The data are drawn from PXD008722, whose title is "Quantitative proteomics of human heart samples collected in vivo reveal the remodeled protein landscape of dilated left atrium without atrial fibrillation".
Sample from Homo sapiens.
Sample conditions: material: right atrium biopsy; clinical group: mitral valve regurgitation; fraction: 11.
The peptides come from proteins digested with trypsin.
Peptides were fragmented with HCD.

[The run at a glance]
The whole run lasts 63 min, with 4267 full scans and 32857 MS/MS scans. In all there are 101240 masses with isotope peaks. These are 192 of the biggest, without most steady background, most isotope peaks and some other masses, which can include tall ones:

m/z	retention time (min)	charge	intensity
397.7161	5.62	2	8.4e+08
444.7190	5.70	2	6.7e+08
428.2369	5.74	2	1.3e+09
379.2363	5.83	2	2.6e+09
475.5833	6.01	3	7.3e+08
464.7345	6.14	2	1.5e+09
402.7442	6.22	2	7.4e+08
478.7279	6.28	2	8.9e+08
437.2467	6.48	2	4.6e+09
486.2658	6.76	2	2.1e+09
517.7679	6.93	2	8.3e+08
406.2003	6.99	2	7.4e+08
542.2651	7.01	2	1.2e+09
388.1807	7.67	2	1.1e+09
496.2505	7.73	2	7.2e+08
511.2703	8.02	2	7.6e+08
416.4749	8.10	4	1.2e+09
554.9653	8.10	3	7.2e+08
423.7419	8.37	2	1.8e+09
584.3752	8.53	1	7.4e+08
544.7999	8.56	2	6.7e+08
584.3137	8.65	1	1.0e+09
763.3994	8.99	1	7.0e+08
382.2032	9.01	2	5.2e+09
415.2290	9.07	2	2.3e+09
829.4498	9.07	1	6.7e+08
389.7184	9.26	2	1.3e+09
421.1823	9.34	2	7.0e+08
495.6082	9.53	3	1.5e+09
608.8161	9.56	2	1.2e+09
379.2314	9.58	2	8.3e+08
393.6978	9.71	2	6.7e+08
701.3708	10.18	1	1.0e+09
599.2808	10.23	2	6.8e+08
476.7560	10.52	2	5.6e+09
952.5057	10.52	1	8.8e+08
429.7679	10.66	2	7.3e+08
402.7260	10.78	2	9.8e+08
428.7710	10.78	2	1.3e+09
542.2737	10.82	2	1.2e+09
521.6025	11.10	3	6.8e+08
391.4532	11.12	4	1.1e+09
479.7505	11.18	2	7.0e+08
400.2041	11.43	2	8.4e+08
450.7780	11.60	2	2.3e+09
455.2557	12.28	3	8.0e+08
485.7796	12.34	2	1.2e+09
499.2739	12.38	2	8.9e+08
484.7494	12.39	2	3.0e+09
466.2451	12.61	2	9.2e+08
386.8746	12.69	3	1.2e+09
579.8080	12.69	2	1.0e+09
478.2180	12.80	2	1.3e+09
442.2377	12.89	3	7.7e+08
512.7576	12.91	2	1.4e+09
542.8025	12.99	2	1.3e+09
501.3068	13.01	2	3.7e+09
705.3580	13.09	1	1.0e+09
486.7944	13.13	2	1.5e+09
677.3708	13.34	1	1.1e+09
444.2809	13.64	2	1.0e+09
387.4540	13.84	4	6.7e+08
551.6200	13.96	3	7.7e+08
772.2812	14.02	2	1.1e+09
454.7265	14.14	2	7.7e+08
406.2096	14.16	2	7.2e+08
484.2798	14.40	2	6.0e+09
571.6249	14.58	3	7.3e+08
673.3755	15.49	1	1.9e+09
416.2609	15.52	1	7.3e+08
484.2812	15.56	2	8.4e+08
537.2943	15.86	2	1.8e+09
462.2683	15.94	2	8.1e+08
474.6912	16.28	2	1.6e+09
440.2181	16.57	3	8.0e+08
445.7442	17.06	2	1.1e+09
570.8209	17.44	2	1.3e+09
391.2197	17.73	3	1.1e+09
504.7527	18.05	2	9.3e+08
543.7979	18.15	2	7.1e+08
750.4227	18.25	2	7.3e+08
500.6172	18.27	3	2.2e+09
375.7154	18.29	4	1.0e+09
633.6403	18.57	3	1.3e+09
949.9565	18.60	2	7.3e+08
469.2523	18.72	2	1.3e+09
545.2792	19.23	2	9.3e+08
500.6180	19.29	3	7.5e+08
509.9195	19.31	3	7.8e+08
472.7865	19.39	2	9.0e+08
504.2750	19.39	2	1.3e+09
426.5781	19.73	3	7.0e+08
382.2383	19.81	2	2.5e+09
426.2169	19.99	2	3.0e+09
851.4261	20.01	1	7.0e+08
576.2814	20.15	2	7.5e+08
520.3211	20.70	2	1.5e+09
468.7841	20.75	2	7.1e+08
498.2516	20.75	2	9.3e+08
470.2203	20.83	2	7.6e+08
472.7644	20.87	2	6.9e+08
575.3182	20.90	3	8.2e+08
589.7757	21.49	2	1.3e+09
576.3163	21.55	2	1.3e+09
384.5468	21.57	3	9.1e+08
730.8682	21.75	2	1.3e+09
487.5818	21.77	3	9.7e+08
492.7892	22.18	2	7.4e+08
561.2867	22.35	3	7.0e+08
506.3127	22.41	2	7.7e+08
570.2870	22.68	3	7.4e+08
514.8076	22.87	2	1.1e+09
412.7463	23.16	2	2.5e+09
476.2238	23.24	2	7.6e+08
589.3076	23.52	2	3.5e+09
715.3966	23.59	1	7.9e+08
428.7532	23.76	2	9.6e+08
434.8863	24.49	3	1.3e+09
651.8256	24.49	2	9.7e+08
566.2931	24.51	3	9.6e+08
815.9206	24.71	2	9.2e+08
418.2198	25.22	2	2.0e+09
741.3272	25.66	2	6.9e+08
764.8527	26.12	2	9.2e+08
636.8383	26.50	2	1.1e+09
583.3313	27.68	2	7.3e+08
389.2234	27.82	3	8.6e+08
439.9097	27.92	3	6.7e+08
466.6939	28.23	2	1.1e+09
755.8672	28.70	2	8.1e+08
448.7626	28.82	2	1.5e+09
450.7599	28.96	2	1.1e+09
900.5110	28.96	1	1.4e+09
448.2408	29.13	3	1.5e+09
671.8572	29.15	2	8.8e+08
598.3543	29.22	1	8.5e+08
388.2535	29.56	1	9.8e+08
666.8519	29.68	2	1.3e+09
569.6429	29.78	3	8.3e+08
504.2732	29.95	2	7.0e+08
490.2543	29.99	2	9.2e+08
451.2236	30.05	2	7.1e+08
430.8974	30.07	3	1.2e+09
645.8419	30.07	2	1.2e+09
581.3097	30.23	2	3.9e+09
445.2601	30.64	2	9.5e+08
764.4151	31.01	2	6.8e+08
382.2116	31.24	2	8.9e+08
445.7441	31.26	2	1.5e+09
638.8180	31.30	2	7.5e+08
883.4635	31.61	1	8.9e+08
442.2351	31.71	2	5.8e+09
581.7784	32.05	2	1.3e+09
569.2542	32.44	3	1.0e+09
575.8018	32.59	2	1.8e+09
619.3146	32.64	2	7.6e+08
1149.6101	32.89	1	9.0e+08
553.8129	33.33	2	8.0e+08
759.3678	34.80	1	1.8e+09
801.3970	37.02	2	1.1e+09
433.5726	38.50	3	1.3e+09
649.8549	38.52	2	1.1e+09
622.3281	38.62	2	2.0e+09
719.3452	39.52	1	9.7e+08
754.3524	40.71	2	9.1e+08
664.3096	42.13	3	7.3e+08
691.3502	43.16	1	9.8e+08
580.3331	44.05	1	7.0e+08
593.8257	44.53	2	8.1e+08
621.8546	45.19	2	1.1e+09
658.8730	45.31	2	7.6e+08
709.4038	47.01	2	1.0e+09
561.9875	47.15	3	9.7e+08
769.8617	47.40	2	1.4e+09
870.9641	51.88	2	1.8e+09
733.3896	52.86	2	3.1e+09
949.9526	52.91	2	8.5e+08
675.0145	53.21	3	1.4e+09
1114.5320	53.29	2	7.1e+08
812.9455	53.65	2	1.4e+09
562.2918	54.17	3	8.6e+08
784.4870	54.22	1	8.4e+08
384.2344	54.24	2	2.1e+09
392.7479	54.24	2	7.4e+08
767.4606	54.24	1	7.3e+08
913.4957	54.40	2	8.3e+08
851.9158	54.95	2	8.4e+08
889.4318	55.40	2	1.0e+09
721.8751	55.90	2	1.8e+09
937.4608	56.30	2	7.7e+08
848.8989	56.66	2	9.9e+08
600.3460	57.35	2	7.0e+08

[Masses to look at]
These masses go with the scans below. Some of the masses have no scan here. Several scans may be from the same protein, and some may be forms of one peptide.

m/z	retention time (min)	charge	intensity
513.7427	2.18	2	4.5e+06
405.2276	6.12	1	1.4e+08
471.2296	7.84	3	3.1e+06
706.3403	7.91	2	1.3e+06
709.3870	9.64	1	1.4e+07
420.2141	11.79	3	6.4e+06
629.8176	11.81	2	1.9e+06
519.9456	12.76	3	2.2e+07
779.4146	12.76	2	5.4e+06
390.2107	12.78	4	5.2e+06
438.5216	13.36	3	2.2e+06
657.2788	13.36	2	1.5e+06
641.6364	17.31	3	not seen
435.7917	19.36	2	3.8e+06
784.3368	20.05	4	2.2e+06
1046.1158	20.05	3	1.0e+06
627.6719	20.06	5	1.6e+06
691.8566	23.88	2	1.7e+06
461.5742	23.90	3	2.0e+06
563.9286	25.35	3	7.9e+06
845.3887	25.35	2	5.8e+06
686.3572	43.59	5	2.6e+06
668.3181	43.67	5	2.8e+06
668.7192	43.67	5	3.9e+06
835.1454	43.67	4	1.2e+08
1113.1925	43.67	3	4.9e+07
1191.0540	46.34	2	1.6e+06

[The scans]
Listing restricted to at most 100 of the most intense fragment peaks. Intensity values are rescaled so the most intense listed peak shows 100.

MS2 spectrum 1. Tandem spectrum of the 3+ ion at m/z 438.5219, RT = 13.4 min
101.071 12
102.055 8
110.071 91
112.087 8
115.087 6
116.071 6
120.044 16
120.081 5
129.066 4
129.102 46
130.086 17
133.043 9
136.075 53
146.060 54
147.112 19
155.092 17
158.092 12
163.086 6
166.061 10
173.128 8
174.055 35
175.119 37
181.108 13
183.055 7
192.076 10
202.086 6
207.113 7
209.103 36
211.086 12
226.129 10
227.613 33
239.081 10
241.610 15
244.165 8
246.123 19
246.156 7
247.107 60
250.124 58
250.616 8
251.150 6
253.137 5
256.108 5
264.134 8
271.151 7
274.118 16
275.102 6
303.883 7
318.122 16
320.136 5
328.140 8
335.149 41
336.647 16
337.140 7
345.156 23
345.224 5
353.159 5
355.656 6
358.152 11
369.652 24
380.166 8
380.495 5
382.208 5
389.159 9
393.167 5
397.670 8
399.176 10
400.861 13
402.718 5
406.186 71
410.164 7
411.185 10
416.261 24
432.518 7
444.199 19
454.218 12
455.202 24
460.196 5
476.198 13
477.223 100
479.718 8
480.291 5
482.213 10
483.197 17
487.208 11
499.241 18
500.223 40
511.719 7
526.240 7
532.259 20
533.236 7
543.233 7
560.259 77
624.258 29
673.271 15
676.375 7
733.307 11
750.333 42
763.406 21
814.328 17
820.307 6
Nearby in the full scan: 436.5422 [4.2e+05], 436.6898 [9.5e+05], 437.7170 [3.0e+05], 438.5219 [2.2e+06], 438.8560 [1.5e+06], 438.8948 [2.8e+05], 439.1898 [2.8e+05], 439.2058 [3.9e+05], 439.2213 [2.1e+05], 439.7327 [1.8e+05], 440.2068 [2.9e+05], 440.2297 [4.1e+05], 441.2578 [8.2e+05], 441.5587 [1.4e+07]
Peptide candidates:
#1 QYAHW(kyn)M(ox)AAC(cam)R: fairly high, 90%
Fragment matches:
  101.071 a1
  110.071 immonium H
  112.087 immonium R-NH3
  133.043 immonium C(cam)
  136.075 immonium Y
  158.092 y1-NH3
  175.119 y1
  181.108 int. AH-CO
  209.103 int. AH
  241.610 b4-H2O++
  250.616 b4++
  264.134 a2
  274.118 b2-H2O
  275.102 b2-NH3
  318.122 y2-NH3
  328.140 int. HW(kyn)
  335.149 y2
  336.647 b5-H2O++
  337.140 b5-NH3++
  345.156 b3-H2O
  389.159 y3-NH3
  399.176 int. AHW(kyn)
  406.186 y3
  410.164 b6-H2O++
  432.518 prec-H2O+++
  444.199 y7-CH4SO++
  460.196 y4-NH3
  476.198 y7++
  477.223 y4
  479.718 y8-CH4SO++
  482.213 b4-H2O
  483.197 b4-NH3
  500.223 b4
  511.719 y8++
  560.259 y5-CH4SO
  624.258 y5
  673.271 b5-NH3
  750.333 y6-CH4SO
  814.328 y6
  820.307 b6-NH3

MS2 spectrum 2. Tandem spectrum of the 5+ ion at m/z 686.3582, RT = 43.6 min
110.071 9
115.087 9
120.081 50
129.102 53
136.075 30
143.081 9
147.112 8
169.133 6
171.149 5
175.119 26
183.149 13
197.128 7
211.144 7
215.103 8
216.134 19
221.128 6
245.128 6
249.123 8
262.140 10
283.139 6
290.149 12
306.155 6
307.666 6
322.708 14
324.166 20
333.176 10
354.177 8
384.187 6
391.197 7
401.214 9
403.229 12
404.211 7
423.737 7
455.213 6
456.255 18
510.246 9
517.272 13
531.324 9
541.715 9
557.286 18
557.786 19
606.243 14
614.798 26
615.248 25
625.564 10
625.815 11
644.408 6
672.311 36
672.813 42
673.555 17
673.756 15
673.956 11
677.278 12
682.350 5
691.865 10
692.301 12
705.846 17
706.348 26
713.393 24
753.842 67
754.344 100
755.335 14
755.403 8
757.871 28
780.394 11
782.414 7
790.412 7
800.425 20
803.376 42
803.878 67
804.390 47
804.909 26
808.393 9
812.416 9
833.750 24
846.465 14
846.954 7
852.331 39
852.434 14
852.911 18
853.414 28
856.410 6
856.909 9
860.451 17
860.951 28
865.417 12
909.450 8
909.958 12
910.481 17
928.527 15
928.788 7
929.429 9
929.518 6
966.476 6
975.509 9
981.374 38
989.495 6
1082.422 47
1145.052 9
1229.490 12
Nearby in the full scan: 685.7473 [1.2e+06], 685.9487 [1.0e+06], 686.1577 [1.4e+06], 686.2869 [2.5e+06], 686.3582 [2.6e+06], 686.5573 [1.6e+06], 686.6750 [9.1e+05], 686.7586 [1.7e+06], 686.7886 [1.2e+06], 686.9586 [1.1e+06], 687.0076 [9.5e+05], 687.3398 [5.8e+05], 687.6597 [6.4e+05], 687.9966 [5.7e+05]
Peptide candidates:
#1 TRGTTPVSKPLEDIEARPDM(ox)QLESDLKLDR selected as M+1: high, 98%
Fragment matches:
  175.119 y1
  290.149 y2
  307.666 b6++
  322.708 y5++
  403.229 y3
  423.737 y7++
  517.272 b5
  531.324 y4
  644.408 y5
  682.350 y11++
  691.865 b13++
  713.393 b7
  780.394 b21+++
  782.414 b8-H2O
  800.425 b8
  833.750 y21+++
  846.465 y7
  928.527 b9
  966.476 y16++
  975.509 y8
  1145.052 y19++

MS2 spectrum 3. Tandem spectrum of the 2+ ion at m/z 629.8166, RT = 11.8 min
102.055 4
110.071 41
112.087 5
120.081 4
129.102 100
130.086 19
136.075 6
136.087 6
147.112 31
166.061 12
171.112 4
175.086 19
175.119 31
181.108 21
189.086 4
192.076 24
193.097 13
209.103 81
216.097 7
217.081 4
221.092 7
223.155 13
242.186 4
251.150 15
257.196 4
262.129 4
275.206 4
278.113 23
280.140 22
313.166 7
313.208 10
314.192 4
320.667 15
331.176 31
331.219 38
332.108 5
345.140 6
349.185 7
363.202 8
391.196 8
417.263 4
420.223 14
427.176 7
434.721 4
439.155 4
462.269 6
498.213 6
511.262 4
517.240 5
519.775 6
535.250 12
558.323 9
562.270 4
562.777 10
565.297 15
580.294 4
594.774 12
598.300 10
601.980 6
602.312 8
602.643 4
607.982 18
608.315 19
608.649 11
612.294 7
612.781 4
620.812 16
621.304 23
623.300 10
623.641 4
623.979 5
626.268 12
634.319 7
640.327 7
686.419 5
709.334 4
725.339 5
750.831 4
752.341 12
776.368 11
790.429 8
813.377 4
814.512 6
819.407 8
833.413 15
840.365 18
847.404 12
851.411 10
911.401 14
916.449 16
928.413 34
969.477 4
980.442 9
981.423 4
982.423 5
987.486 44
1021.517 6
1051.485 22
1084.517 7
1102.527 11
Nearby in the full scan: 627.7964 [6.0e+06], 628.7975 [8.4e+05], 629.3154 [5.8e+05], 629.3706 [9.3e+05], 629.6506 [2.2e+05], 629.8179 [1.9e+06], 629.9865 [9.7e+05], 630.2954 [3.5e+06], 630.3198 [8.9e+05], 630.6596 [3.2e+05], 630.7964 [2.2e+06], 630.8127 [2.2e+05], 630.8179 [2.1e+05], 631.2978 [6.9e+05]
Peptide candidates:
#1 GYGLVEGHDRR: high, 99%
Fragment matches:
  102.055 immonium E
  110.071 immonium H
  112.087 immonium R-NH3
  136.075 immonium Y
  175.119 y1
  193.097 a2
  221.092 b2
  278.113 b3
  313.208 y2-H2O
  314.192 y2-NH3
  320.667 y5++
  331.219 y2
  363.202 a4
  391.196 b4
  434.721 y7++
  439.155 int. EGHD
  511.262 y9-NH3++
  519.775 y9++
  565.297 y4-H2O
  620.812 prec-H2O++
  621.304 prec-NH3++
  623.300 y5-NH3
  640.327 y5
  752.341 y6-NH3
  851.411 y7-NH3
  928.413 b9
  1021.517 y9-NH3
  1084.517 b10

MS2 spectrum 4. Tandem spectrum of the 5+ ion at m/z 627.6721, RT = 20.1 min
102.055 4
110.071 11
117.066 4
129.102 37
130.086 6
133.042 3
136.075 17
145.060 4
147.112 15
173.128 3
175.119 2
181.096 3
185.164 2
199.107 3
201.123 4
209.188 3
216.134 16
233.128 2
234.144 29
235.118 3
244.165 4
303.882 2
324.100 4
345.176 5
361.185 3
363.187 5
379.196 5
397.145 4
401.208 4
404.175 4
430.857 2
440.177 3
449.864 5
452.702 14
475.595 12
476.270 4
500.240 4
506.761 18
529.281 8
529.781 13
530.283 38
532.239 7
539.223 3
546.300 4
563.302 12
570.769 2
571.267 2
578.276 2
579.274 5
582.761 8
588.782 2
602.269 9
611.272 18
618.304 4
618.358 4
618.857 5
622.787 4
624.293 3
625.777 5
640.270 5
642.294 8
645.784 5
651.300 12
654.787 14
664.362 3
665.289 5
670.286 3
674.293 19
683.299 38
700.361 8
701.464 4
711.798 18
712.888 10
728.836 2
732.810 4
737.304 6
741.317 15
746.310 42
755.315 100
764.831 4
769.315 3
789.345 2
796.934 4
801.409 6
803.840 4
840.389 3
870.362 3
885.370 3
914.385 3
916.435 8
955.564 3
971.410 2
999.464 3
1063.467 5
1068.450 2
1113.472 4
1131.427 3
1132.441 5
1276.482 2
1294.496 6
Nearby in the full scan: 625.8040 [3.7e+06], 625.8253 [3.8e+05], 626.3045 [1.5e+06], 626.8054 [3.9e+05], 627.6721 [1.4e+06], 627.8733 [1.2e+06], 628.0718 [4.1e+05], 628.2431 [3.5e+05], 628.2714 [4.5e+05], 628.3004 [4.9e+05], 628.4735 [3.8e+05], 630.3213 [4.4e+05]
Peptide candidates:
#1 SKYC(cam)TETSGVHGDSPYGSGTM(ox)DTHSLESK: high, 99%
Fragment matches:
  102.055 immonium E
  110.071 immonium H
  117.066 int. SG-CO
  129.102 y1-H2O
  130.086 y1-NH3
  133.042 immonium C(cam)
  136.075 immonium Y
  145.060 int. SG
  147.112 y1
  173.128 int. SL-CO
  181.096 b3-H2O++
  199.107 b2-NH3
  201.123 int. SL
  216.134 b2
  234.144 y2
  324.100 int. YC(cam)
  345.176 y3-H2O
  361.185 b3-H2O
  363.187 y3
  379.196 b3
  397.145 int. HGDS
  401.208 y7++
  476.270 y4
  500.240 y9-CH4SO++
  532.239 y9++
  539.223 b4
  563.302 y5
  579.274 y11-CH4SO++
  582.761 y10++
  602.269 y11-H2O++
  611.272 y11++
  622.787 y12-CH4SO++
  625.777 b11++
  640.270 b5
  651.300 y13-CH4SO++
  654.787 y12++
  674.293 y13-H2O++
  683.299 y13++
  700.361 y6
  711.798 b13++
  741.317 a6
  746.310 b14-H2O++
  755.315 b14++
  764.831 y14++
  769.315 b6
  789.345 y23+++
  801.409 y7
  803.840 b15++
  870.362 b7
  885.370 b16++
  914.385 y17++
  916.435 y8
  999.464 y9-CH4SO
  1063.467 y9

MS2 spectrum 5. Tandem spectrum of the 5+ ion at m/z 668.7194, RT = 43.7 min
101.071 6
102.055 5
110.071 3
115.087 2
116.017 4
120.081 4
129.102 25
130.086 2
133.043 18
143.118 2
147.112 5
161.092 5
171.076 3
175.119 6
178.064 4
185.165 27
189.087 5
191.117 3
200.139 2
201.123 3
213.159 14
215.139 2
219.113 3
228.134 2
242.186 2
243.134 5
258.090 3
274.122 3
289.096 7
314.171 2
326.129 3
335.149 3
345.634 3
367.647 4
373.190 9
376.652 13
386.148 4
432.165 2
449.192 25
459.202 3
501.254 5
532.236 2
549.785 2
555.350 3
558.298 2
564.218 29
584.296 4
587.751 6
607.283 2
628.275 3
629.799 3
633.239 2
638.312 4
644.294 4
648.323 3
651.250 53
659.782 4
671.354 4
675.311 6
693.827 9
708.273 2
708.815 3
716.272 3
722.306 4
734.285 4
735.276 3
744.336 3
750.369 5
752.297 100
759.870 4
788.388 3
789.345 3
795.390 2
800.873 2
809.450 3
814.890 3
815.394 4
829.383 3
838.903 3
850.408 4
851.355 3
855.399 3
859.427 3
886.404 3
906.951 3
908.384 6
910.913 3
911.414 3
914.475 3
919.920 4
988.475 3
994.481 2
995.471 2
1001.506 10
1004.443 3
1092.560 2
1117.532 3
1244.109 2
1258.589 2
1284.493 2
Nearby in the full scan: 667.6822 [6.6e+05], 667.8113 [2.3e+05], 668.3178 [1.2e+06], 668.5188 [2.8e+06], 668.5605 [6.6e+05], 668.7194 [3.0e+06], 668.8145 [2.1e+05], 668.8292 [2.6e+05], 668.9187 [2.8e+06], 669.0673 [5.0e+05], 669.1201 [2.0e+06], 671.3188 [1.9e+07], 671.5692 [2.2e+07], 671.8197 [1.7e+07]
Peptide candidates:
#1 VLC(cam)QGLKDSPC(cam)QLEALKLESC(cam)GVTSDNC(cam)R selected as M+2: high, 99%
Fragment matches:
  101.071 immonium Q
  102.055 immonium E
  133.043 immonium C(cam)
  161.092 int. TS-CO
  171.076 int. TS-H2O
  175.119 y1
  185.165 a2
  189.087 int. TS
  201.123 int. VT
  213.159 b2
  215.139 int. LE-CO
  242.186 int. LK
  243.134 int. LE
  258.090 int. PC(cam)
  274.122 int. LC(cam)
  289.096 int. C(cam)Q
  314.171 int. LEA
  326.129 y5++
  335.149 y2
  367.647 y6-H2O++
  373.190 b3
  376.652 y6++
  386.148 int. PC(cam)Q
  432.165 y3-NH3
  449.192 y3
  459.202 int. LC(cam)QG
  549.785 b10++
  564.218 y4
  628.275 int. PC(cam)QLE
  629.799 b11++
  633.239 y5-H2O
  651.250 y5
  671.354 b6
  693.827 b12++
  734.285 y6-H2O
  735.276 y6-NH3
  750.369 b13++
  752.297 y6
  814.890 b14++
  815.394 b14++ isotope
  850.408 b15++
  855.399 y15++
  906.951 b16++
  908.384 y8
  910.913 y16-H2O++
  911.414 y16-NH3++
  914.475 b8
  919.920 y16++
  1001.506 b9
  1244.109 b22++
  1258.589 b11
  1284.493 y11

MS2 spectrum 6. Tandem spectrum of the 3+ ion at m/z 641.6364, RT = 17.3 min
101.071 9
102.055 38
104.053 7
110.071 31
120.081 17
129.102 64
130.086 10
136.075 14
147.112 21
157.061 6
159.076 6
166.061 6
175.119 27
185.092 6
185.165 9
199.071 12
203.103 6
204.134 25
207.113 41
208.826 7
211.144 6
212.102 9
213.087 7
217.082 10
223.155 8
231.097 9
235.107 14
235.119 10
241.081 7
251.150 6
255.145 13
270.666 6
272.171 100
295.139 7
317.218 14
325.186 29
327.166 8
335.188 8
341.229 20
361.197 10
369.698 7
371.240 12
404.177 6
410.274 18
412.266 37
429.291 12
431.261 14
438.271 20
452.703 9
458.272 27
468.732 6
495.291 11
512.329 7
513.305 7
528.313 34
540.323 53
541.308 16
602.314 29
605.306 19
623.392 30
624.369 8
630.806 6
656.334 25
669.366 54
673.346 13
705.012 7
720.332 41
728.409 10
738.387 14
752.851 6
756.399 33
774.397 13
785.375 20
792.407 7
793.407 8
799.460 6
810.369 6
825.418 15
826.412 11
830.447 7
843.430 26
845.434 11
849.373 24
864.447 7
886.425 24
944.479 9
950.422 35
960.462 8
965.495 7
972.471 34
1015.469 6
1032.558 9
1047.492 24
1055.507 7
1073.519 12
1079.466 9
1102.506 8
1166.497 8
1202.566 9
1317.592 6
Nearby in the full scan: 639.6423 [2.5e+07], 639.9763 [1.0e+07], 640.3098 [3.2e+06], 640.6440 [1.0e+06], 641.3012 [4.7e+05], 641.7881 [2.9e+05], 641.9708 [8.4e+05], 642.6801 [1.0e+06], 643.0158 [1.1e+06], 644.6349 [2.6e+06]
Peptide candidates:
#1 RLAAQESSETEDM(ox)SVPR selected as M+1: high, 99%
Fragment matches:
  101.071 immonium Q
  102.055 immonium E
  104.053 immonium M
  175.119 y1
  199.071 int. ES-H2O
  203.103 int. ET-CO
  213.087 int. ET-H2O
  217.082 int. ES
  231.097 int. ET
  255.145 y2-NH3
  270.666 b5++
  272.171 y2
  335.188 b6++
  341.229 b3
  369.698 b7-H2O++
  371.240 y3
  412.266 b4
  458.272 y4
  512.329 a5
  540.323 b5
  541.308 y5-CH4SO
  605.306 y5
  656.334 y6-CH4SO
  669.366 b6
  720.332 y6
  738.387 b7-H2O
  756.399 b7
  785.375 y7-CH4SO
  825.418 b8-H2O
  826.412 b8-NH3
  843.430 b8
  849.373 y7
  886.425 y8-CH4SO
  944.479 a9
  950.422 y8
  972.471 b9
  1015.469 y9-CH4SO
  1055.507 b10-H2O
  1073.519 b10
  1079.466 y9
  1102.506 y10-CH4SO
  1166.497 y10
  1202.566 b11
  1317.592 b12

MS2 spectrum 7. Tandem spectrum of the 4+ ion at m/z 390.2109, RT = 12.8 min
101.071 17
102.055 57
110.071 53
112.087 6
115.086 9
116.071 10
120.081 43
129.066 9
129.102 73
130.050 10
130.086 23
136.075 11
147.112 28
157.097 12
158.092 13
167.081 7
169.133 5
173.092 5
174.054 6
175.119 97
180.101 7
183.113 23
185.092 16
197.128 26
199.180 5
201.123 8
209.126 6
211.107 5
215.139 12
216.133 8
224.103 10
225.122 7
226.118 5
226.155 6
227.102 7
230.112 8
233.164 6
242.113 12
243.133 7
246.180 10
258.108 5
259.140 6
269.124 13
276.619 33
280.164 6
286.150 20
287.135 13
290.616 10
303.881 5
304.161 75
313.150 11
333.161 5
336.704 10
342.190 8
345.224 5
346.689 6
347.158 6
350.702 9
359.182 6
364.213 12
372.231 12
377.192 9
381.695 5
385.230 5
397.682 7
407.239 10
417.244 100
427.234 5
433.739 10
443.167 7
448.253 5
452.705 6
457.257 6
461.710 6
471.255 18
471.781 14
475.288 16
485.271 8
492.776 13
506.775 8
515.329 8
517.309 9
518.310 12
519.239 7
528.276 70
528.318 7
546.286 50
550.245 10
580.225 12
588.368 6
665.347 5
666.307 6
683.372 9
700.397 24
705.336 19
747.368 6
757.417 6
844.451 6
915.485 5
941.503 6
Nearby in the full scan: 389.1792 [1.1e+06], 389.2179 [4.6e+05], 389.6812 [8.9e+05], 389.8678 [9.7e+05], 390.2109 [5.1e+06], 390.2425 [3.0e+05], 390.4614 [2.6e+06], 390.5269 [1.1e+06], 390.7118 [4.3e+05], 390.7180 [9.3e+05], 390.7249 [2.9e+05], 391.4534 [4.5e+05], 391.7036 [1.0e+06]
Peptide candidates:
#1 SKKEQVPSGAELER: high, 98%
Fragment matches:
  101.071 immonium Q
  102.055 immonium E
  112.087 immonium R-NH3
  158.092 y1-NH3
  175.119 y1
  209.126 y3++
  216.133 b2
  224.103 int. PSG-H2O
  242.113 int. PSG
  258.108 int. GAE
  286.150 y2-H2O
  287.135 y2-NH3
  304.161 y2
  313.150 int. PSGA
  342.190 b6-NH3++
  350.702 b6++
  417.244 y3
  433.739 b8-H2O++
  471.255 b9++
  485.271 int. KEQV
  506.775 b10++
  528.276 y4-H2O
  546.286 y4
  683.372 b6-NH3
  700.397 b6
  941.503 b9

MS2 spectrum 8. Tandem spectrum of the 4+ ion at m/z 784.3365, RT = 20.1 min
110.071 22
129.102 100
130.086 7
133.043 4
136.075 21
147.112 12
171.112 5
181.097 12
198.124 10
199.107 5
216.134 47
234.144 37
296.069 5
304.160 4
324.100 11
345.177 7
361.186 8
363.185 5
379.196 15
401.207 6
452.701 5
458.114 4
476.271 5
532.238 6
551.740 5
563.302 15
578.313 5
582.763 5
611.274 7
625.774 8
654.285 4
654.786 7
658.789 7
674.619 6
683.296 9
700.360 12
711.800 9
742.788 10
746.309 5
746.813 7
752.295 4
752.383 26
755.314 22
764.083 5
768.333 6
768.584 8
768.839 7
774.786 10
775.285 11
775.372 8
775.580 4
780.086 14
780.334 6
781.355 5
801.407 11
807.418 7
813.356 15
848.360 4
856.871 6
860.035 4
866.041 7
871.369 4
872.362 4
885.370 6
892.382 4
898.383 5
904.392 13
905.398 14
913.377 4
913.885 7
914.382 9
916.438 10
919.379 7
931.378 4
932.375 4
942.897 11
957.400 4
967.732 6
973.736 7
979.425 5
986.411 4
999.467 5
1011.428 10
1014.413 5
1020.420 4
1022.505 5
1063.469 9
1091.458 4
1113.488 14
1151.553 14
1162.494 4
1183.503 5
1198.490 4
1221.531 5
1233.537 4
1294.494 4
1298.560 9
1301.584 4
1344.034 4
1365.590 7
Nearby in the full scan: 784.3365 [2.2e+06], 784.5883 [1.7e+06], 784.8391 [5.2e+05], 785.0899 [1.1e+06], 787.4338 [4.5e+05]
Same neutral mass as scan 4, at another charge and at about the same time. Shared peaks include that scan's y8, y9, y9++, y10++, y11++, y12++, y13++ and y17++.
Peptide candidates:
#1 SKYC(cam)TETSGVHGDSPYGSGTM(ox)DTHSLESK: high, 99%
Fragment matches:
  110.071 immonium H
  129.102 y1-H2O
  130.086 y1-NH3
  133.043 immonium C(cam)
  136.075 immonium Y
  147.112 y1
  181.097 b3-H2O++
  198.124 b2-H2O
  199.107 b2-NH3
  216.134 b2
  234.144 y2
  324.100 int. YC(cam)
  345.177 y3-H2O
  361.186 b3-H2O
  363.185 y3
  379.196 b3
  401.207 y7++
  476.271 y4
  532.238 y9++
  563.302 y5
  582.763 y10++
  611.274 y11++
  625.774 b11++
  654.285 b12++
  654.786 y12++
  674.619 y19+++
  683.296 y13++
  700.360 y6
  711.800 b13++
  746.309 b14-H2O++
  746.813 b14-H2O++ isotope
  752.295 b6-NH3
  755.314 b14++
  768.333 prec-CH4SO++++
  768.584 prec-CH4SO++++ isotope
  768.839 prec-CH4SO++++ 2nd isotope
  780.086 prec-NH3++++
  780.334 prec-NH3++++ isotope
  781.355 y15-CH4SO++
  801.407 y7
  813.356 y15++
  848.360 y16-NH3++
  856.871 y16++
  866.041 y25+++
  885.370 b16++
  913.885 b17++
  914.382 y17++
  916.438 y8
  919.379 y26+++
  942.897 y18++
  957.400 b8
  967.732 b27+++
  973.736 y27+++
  979.425 y19-CH4SO++
  999.467 y9-CH4SO
  1011.428 y19++
  1014.413 b9
  1063.469 y9
  1113.488 b10
  1183.503 y23++
  1221.531 y11
  1298.560 y25++
  1301.584 y13-CH4SO
  1365.590 y13

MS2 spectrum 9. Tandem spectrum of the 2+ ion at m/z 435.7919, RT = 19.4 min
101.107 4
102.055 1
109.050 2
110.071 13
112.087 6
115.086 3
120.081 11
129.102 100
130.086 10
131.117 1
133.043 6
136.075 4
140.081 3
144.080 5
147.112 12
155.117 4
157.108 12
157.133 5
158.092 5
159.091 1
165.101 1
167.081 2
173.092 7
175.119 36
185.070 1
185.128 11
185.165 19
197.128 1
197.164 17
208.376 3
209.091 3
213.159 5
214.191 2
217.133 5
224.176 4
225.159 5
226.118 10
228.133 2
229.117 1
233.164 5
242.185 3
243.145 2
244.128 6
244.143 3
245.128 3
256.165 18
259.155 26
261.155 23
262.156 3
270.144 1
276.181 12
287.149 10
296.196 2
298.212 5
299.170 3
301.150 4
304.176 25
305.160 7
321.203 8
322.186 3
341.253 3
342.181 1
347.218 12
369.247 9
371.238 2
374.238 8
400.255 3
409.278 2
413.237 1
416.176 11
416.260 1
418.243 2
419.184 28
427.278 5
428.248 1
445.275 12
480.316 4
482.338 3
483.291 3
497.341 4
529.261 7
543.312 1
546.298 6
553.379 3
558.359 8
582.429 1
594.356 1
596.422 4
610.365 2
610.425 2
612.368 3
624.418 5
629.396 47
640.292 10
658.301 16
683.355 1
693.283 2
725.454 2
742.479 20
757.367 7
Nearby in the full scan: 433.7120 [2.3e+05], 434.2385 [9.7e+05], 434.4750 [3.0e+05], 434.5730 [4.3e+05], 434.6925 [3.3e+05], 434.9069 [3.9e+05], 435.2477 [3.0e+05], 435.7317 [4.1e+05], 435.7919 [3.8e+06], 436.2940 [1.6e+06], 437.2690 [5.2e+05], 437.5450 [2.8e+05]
Peptide candidates:
#1 KIALALNK: high, 99%
Fragment matches:
  101.107 a1
  129.102 y1-H2O
  130.086 y1-NH3
  147.112 y1
  214.191 a2
  224.176 b2-H2O
  225.159 b2-NH3
  242.185 b2
  243.145 y2-H2O
  244.128 y2-NH3
  256.165 int. ALA
  261.155 y2
  296.196 b3-NH3
  298.212 int. IAL
  299.170 int. ALN
  369.247 int. IALA
  374.238 y3
  409.278 b4-NH3
  427.278 prec-NH3++
  428.248 y4-NH3
  445.275 y4
  480.316 b5-NH3
  497.341 b5
  558.359 y5
  582.429 a6
  610.425 b6
  612.368 y6-NH3
  629.396 y6
  725.454 y7-NH3
  742.479 y7

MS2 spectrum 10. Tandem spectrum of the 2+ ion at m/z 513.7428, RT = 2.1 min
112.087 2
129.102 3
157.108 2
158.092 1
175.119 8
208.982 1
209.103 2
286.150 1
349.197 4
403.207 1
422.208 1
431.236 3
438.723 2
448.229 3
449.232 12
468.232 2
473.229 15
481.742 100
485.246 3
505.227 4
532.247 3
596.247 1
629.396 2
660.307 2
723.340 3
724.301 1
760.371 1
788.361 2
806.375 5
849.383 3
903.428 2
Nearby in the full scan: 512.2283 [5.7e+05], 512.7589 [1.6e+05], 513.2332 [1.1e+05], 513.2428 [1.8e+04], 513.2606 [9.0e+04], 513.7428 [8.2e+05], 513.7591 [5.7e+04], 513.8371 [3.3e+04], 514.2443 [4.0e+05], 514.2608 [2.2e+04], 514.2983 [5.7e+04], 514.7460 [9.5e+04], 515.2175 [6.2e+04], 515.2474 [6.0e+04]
Peptide candidates:
#1 RM(ox)YEQQR: fairly high, 90%
Fragment matches:
  112.087 immonium R-NH3
  157.108 y1-H2O
  158.092 y1-NH3
  175.119 y1
  286.150 y2-NH3
  403.207 b3-CH4SO
  431.236 y3
  481.742 prec-CH4SO++
  505.227 prec-NH3++
  532.247 b4-CH4SO
  596.247 b4
  660.307 b5-CH4SO
  723.340 y5
  724.301 b5
  788.361 b6-CH4SO
  806.375 y6-CH4SO

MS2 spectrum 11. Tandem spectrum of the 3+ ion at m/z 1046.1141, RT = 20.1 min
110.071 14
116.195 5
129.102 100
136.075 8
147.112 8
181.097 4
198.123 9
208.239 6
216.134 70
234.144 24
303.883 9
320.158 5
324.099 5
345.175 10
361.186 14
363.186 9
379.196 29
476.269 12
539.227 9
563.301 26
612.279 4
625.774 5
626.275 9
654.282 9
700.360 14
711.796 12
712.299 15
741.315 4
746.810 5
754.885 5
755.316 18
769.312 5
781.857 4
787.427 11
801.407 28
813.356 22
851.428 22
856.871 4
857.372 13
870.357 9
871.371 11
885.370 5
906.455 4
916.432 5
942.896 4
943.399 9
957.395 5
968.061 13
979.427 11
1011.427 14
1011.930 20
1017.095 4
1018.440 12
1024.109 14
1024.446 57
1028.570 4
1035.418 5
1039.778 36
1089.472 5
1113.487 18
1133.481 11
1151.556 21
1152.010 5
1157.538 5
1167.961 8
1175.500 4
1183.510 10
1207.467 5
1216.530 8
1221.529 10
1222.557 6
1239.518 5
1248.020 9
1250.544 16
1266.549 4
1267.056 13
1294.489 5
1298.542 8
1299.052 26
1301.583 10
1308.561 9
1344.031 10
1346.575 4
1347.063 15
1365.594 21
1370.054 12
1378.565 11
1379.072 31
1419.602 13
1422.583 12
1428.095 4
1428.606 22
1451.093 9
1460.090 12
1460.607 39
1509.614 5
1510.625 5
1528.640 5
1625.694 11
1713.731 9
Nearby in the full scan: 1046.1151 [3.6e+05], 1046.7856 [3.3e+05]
Peptide candidates:
#1 SKYC(cam)TETSGVHGDSPYGSGTM(ox)DTHSLESK selected as M+2: high, 99%
Fragment matches:
  110.071 immonium H
  129.102 y1-H2O
  136.075 immonium Y
  147.112 y1
  181.097 b3-H2O++
  198.123 b2-H2O
  216.134 b2
  234.144 y2
  324.099 int. YC(cam)
  345.175 y3-H2O
  361.186 b3-H2O
  363.186 y3
  379.196 b3
  476.269 y4
  539.227 b4
  563.301 y5
  625.774 b11++
  626.275 b11++ isotope
  654.282 b12++
  700.360 y6
  711.796 b13++
  712.299 b13++ isotope
  746.810 b14-NH3++
  755.316 b14++
  769.312 b6
  801.407 y7
  813.356 y15++
  856.871 y16++
  857.372 y16++ isotope
  870.357 b7
  885.370 b16++
  916.432 y8
  942.896 y18++
  943.399 y18++ isotope
  957.395 b8
  979.427 y19-CH4SO++
  1011.427 y19++
  1011.930 y19++ isotope
  1024.109 prec-CH4SO+++
  1024.446 prec-CH4SO+++ isotope
  1039.778 prec-NH3+++
  1089.472 y21++
  1113.487 b10
  1157.538 y11-CH4SO
  1183.510 y23++
  1221.529 y11
  1239.518 y24-NH3++
  1248.020 y24++
  1250.544 b11
  1266.549 y25-CH4SO++
  1267.056 y25-CH4SO++ isotope
  1298.542 y25++
  1299.052 y25++ isotope
  1301.583 y13-CH4SO
  1308.561 y12
  1346.575 y26-CH4SO++
  1365.594 y13
  1370.054 y26-NH3++
  1378.565 y26++
  1379.072 y26++ isotope
  1422.583 b13
  1428.095 y27-CH4SO++
  1428.606 y27-CH4SO++ isotope
  1451.093 b27++
  1460.090 y27++
  1509.614 b14
  1510.625 y14-H2O
  1528.640 y14
  1625.694 y15

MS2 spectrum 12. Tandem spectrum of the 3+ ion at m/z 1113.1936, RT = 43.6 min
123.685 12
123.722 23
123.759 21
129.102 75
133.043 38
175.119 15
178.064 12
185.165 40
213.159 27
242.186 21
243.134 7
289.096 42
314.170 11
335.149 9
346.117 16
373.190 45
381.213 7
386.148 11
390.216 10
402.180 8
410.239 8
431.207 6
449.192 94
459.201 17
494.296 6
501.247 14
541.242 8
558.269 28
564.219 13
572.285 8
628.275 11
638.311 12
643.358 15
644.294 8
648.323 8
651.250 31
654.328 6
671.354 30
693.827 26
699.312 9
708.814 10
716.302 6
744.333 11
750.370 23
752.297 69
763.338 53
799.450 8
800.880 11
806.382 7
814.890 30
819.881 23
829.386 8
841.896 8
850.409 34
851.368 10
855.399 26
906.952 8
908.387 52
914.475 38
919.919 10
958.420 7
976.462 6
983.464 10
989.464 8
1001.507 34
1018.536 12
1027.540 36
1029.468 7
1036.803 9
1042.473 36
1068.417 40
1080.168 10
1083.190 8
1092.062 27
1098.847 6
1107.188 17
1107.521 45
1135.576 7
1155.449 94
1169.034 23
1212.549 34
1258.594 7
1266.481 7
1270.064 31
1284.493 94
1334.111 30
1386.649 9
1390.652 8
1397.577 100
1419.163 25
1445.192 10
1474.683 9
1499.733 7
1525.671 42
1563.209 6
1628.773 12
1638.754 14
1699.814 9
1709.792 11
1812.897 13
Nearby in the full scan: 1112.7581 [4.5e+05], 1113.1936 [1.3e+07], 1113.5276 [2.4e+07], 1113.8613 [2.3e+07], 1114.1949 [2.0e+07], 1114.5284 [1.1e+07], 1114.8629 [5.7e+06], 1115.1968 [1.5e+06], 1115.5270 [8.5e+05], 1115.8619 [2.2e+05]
Peptide candidates:
#1 VLC(cam)QGLKDSPC(cam)QLEALKLESC(cam)GVTSDNC(cam)R: high, 99%
Fragment matches:
  133.043 immonium C(cam)
  175.119 y1
  185.165 a2
  213.159 b2
  242.186 int. LK
  243.134 int. LE
  289.096 int. C(cam)Q
  314.170 int. LEA
  335.149 y2
  346.117 int. C(cam)QG
  373.190 b3
  386.148 int. PC(cam)Q
  402.180 int. LC(cam)Q
  449.192 y3
  459.201 int. LC(cam)QG
  501.247 b4
  541.242 b5-NH3
  558.269 b5
  564.219 y4
  628.275 int. PC(cam)QLE
  643.358 a6
  651.250 y5
  654.328 b6-NH3
  671.354 b6
  693.827 b12++
  699.312 int. PC(cam)QLEA
  750.370 b13++
  752.297 y6
  763.338 y13++
  799.450 b7
  806.382 b14-NH3++
  814.890 b14++
  819.881 y14++
  841.896 b15-NH3++
  850.409 b15++
  851.368 y7
  855.399 y15++
  906.952 b16++
  908.387 y8
  914.475 b8
  919.919 y16++
  976.462 y17++
  1001.507 b9
  1018.536 b18-H2O++
  1027.540 b18++
  1042.473 y27+++
  1068.417 y9
  1080.168 y28+++
  1092.062 b19++
  1107.188 prec-H2O+++
  1107.521 prec-NH3+++
  1135.576 b20++
  1155.449 y10
  1169.034 y20++
  1212.549 y21++
  1258.594 b11
  1266.481 y11-H2O
  1270.064 y22++
  1284.493 y11
  1334.111 y23++
  1386.649 b12
  1390.652 y24++
  1397.577 y12
  1419.163 y25++
  1445.192 b26++
  1474.683 y26-NH3++
  1499.733 b13
  1525.671 y13
  1563.209 y27++
  1628.773 b14
  1638.754 y14
  1699.814 b15
  1709.792 y15
  1812.897 b16

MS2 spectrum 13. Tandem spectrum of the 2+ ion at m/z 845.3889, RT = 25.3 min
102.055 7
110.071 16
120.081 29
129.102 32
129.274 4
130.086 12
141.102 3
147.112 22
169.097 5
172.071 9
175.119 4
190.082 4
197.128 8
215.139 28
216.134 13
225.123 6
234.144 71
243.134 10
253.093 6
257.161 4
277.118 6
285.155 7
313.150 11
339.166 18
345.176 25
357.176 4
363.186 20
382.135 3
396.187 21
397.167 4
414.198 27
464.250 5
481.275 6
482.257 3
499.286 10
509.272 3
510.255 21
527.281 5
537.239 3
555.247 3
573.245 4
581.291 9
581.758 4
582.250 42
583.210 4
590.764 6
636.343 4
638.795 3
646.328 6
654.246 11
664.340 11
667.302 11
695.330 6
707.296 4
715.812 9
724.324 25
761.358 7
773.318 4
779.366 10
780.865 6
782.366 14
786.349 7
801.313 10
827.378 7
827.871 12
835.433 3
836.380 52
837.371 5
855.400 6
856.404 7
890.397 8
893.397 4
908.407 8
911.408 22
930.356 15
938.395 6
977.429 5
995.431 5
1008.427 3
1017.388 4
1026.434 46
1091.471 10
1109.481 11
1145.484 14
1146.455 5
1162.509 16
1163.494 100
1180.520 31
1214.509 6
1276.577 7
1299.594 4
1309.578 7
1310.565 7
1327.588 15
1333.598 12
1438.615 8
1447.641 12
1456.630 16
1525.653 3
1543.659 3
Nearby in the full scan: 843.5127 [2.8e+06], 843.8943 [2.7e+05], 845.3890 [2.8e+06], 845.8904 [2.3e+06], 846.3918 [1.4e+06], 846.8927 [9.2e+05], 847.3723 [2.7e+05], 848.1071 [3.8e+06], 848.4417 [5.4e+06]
Peptide candidates:
#1 EINGIHDESNAFESK: high, 99%
Fragment matches:
  102.055 a1
  110.071 immonium H
  120.081 immonium F
  129.102 y1-H2O
  130.086 y1-NH3
  147.112 y1
  172.071 int. NG
  215.139 a2
  216.134 y2-H2O
  225.123 b2-H2O
  234.144 y2
  243.134 b2
  253.093 int. HD
  277.118 int. FE
  285.155 int. ING
  339.166 b3-H2O
  345.176 y3-H2O
  357.176 b3
  363.186 y3
  382.135 int. HDE
  396.187 b4-H2O
  397.167 b4-NH3
  414.198 b4
  499.286 a5
  509.272 b5-H2O
  510.255 y4
  527.281 b5
  555.247 b10++
  573.245 y10-H2O++
  581.291 y5
  581.758 b11-H2O++
  582.250 y10++
  590.764 b11++
  636.343 a6
  638.795 y11++
  646.328 b6-H2O
  664.340 b6
  667.302 y12++
  695.330 y6
  715.812 y13-NH3++
  724.324 y13++
  761.358 b7-H2O
  779.366 b7
  780.865 y14++
  782.366 y7
  836.380 prec-H2O++
  890.397 b8-H2O
  893.397 y8-H2O
  908.407 b8
  911.408 y8
  977.429 b9-H2O
  995.431 b9
  1008.427 y9-H2O
  1026.434 y9
  1091.471 b10-H2O
  1109.481 b10
  1145.484 y10-H2O
  1162.509 b11-H2O
  1163.494 y10
  1180.520 b11
  1276.577 y11
  1299.594 a12
  1309.578 b12-H2O
  1310.565 b12-NH3
  1327.588 b12
  1333.598 y12
  1438.615 b13-H2O
  1447.641 y13
  1456.630 b13
  1525.653 b14-H2O
  1543.659 b14

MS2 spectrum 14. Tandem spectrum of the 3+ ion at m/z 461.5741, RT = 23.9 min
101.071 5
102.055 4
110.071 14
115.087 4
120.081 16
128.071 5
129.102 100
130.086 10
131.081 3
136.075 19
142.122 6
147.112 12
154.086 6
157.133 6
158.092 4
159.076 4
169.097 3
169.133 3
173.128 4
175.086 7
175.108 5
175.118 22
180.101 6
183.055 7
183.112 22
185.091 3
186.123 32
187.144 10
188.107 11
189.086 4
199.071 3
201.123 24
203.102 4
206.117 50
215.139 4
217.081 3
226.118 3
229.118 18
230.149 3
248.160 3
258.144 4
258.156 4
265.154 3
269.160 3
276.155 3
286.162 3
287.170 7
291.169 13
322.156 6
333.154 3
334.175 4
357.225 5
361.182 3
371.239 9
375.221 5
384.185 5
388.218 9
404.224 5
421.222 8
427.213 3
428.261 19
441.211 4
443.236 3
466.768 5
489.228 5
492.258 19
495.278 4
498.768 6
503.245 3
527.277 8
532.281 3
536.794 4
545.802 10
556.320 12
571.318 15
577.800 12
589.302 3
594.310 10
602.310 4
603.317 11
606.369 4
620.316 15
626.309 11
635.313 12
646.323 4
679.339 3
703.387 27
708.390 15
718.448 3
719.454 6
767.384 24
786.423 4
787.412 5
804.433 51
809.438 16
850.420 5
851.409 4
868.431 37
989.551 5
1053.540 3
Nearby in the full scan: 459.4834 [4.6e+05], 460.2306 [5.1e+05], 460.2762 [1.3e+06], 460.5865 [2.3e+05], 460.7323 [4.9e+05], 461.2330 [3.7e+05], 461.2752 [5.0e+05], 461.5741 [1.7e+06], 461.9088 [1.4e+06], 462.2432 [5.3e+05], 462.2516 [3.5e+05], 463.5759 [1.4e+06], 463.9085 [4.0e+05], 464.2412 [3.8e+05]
Peptide candidates:
#1 LDTGKTFQAVM(ox)R: high, 99%
Fragment matches:
  101.071 immonium Q
  120.081 immonium F
  158.092 y1-NH3
  175.118 y1
  201.123 a2
  229.118 b2
  258.144 b5++
  258.156 y2-CH4SO
  269.160 int. TGK-H2O
  287.170 int. TGK
  322.156 y2
  357.225 y3-CH4SO
  388.218 int. TGKT
  421.222 y3
  428.261 y4-CH4SO
  466.768 y8-CH4SO++
  492.258 y4
  495.278 y9-CH4SO++
  498.768 y8++
  527.277 y9++
  545.802 y10-CH4SO++
  556.320 y5-CH4SO
  577.800 y10++
  603.317 y11-CH4SO++
  620.316 y5
  626.309 y11-H2O++
  635.313 y11++
  703.387 y6-CH4SO
  767.384 y6
  804.433 y7-CH4SO
  850.420 y7-H2O
  851.409 y7-NH3
  868.431 y7
  989.551 y9-CH4SO
  1053.540 y9

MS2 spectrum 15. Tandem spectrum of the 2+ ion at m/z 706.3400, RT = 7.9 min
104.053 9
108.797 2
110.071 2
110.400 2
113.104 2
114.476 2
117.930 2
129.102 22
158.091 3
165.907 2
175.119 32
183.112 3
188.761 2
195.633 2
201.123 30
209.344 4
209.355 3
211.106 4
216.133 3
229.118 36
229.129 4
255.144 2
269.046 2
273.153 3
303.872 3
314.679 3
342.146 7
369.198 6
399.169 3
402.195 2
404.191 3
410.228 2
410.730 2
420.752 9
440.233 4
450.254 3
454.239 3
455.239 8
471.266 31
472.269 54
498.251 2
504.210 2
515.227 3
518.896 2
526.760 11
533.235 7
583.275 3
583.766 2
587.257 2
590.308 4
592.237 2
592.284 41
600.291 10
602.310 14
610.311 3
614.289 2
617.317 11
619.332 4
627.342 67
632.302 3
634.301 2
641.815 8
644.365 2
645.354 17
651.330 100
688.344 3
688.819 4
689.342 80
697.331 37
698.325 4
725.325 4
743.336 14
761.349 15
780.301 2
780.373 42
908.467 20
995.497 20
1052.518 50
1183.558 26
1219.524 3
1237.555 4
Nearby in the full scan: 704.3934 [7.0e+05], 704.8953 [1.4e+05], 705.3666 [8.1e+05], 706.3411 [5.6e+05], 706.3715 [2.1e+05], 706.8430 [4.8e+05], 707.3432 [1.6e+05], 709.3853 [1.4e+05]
Peptide candidates:
#1 EVMGSKEPNAGHR: high, 99%
Fragment matches:
  104.053 immonium M
  110.071 immonium H
  158.091 y1-NH3
  175.119 y1
  201.123 a2
  211.106 b2-H2O
  216.133 int. SK
  229.118 b2
  255.144 int. GSK-H2O
  273.153 int. GSK
  342.146 b3-H2O
  369.198 y3
  399.169 b4-H2O
  402.195 int. GSKE
  404.191 int. MGSK
  440.233 y4
  498.251 y9++
  504.210 b5
  526.760 y10++
  583.275 y11-H2O++
  583.766 y11-NH3++
  592.284 y11++
  614.289 b6-H2O
  632.302 b6
  634.301 y6-NH3
  641.815 y12++
  651.330 y6
  697.331 prec-H2O++
  743.336 b7-H2O
  761.349 b7
  780.373 y7
  908.467 y8
  995.497 y9
  1052.518 y10
  1183.558 y11
  1237.555 b12

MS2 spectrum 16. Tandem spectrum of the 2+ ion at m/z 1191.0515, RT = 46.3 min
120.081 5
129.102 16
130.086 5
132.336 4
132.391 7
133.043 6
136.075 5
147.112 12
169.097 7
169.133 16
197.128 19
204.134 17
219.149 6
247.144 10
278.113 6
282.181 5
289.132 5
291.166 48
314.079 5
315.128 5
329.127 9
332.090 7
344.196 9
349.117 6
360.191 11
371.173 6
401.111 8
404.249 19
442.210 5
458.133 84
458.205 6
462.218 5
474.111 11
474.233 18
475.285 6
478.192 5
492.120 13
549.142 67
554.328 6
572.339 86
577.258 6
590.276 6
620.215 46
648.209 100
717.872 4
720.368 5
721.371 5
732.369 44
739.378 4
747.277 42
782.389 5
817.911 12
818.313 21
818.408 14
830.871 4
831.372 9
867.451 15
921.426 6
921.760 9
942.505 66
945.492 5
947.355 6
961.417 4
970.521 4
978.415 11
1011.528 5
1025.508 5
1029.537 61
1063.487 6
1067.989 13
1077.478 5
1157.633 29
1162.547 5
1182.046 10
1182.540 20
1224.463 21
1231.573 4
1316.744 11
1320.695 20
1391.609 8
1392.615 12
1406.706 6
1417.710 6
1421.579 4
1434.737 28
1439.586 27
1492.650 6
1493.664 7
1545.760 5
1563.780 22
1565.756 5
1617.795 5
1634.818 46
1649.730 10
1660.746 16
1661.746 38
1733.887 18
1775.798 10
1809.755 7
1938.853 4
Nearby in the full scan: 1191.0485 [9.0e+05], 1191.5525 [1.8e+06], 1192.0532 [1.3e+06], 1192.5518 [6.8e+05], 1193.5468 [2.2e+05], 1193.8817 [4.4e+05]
Peptide candidates:
#1 C(pyrocam)TSC(cam)GVVAENYKSPIC(cam)PALSGK: medium, 70%
#2 something else: very low, 30%
Fragment matches:
  129.102 y1-H2O
  130.086 y1-NH3
  133.043 immonium C(cam)
  136.075 immonium Y
  147.112 y1
  169.097 int. PA
  204.134 y2
  278.113 int. NY
  282.181 int. PAL
  291.166 y3
  314.079 b3-H2O
  315.128 int. AEN
  329.127 int. C(cam)PA
  332.090 b3
  349.117 int. TSC(cam)
  371.173 int. PIC(cam)
  404.249 y4
  442.210 int. IC(cam)PA
  458.205 int. SPIC(cam)
  474.111 b4-H2O
  475.285 y5
  478.192 int. AENY
  492.120 b4
  549.142 b5
  554.328 y6-H2O
  572.339 y6
  620.215 a6
  648.209 b6
  717.872 y13++
  732.369 y7
  747.277 b7
  782.389 y14++
  817.911 y15++
  818.313 b8
  818.408 y15++ isotope
  867.451 y16++
  942.505 y9
  945.492 y18++
  947.355 b9
  1011.528 y10-H2O
  1025.508 y19++
  1029.537 y10
  1157.633 y11
  1182.046 prec-H2O++
  1182.540 prec-NH3++
  1224.463 b11
  1320.695 y12
  1417.710 y13-NH3
  1421.579 b13-H2O
  1434.737 y13
  1439.586 b13
  1545.760 y14-H2O
  1563.780 y14
  1617.795 y15-NH3
  1634.818 y15
  1649.730 b15
  1733.887 y16
  1809.755 b16

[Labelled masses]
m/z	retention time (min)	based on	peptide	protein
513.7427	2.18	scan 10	RM(ox)YEQQR	CHMP5
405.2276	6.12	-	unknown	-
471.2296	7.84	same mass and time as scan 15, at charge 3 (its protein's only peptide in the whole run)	EVMGSKEPNAGHR	SIRT5 (rests on one peptide)
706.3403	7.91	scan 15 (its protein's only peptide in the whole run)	EVMGSKEPNAGHR	SIRT5 (rests on one peptide)
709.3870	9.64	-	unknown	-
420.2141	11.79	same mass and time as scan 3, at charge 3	GYGLVEGHDRR	SVIL
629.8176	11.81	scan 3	GYGLVEGHDRR	SVIL
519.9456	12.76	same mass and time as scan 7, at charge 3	SKKEQVPSGAELER	LMO7
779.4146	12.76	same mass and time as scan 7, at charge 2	SKKEQVPSGAELER	LMO7
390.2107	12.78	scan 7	SKKEQVPSGAELER	LMO7
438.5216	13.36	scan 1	QYAHW(kyn)M(ox)AAC(cam)R	FERMT2
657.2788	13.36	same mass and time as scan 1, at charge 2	QYAHW(kyn)M(ox)AAC(cam)R	FERMT2
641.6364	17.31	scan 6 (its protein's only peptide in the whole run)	RLAAQESSETEDM(ox)SVPR selected as M+1	WASHC2A (rests on one peptide)
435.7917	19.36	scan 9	KIALALNK	SEC31A
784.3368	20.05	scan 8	SKYC(cam)TETSGVHGDSPYGSGTM(ox)DTHSLESK	SVIL
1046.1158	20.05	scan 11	SKYC(cam)TETSGVHGDSPYGSGTM(ox)DTHSLESK selected as M+2	SVIL
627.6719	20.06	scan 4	SKYC(cam)TETSGVHGDSPYGSGTM(ox)DTHSLESK	SVIL
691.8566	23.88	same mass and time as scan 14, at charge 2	LDTGKTFQAVM(ox)R	ACO1
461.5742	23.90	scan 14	LDTGKTFQAVM(ox)R	ACO1
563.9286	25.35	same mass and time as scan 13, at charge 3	EINGIHDESNAFESK	LMO7
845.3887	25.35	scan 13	EINGIHDESNAFESK	LMO7
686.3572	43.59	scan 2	TRGTTPVSKPLEDIEARPDM(ox)QLESDLKLDR selected as M+1	SVIL
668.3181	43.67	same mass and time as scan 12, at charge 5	VLC(cam)QGLKDSPC(cam)QLEALKLESC(cam)GVTSDNC(cam)R	RNH1
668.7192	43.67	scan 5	VLC(cam)QGLKDSPC(cam)QLEALKLESC(cam)GVTSDNC(cam)R selected as M+2	RNH1
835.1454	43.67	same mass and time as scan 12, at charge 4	VLC(cam)QGLKDSPC(cam)QLEALKLESC(cam)GVTSDNC(cam)R	RNH1
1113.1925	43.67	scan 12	VLC(cam)QGLKDSPC(cam)QLEALKLESC(cam)GVTSDNC(cam)R	RNH1
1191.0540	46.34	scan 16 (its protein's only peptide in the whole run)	C(pyrocam)TSC(cam)GVVAENYKSPIC(cam)PALSGK (uncertain)	SIRT5, if the peptide is right (rests on one peptide)

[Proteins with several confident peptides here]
- Scans 2, 3, 4, 8 and 11: 3 peptides of Supervillin (SVIL, O95425). These scans cover residues 73-101, 1240-1269 and 1735-1745 of its 2214 residues.
- Scans 7 and 13: 2 peptides of LIM domain only protein 7 (LMO7, Q8WWI1). These scans cover residues 1169-1183 and 1454-1467 of its 1683 residues.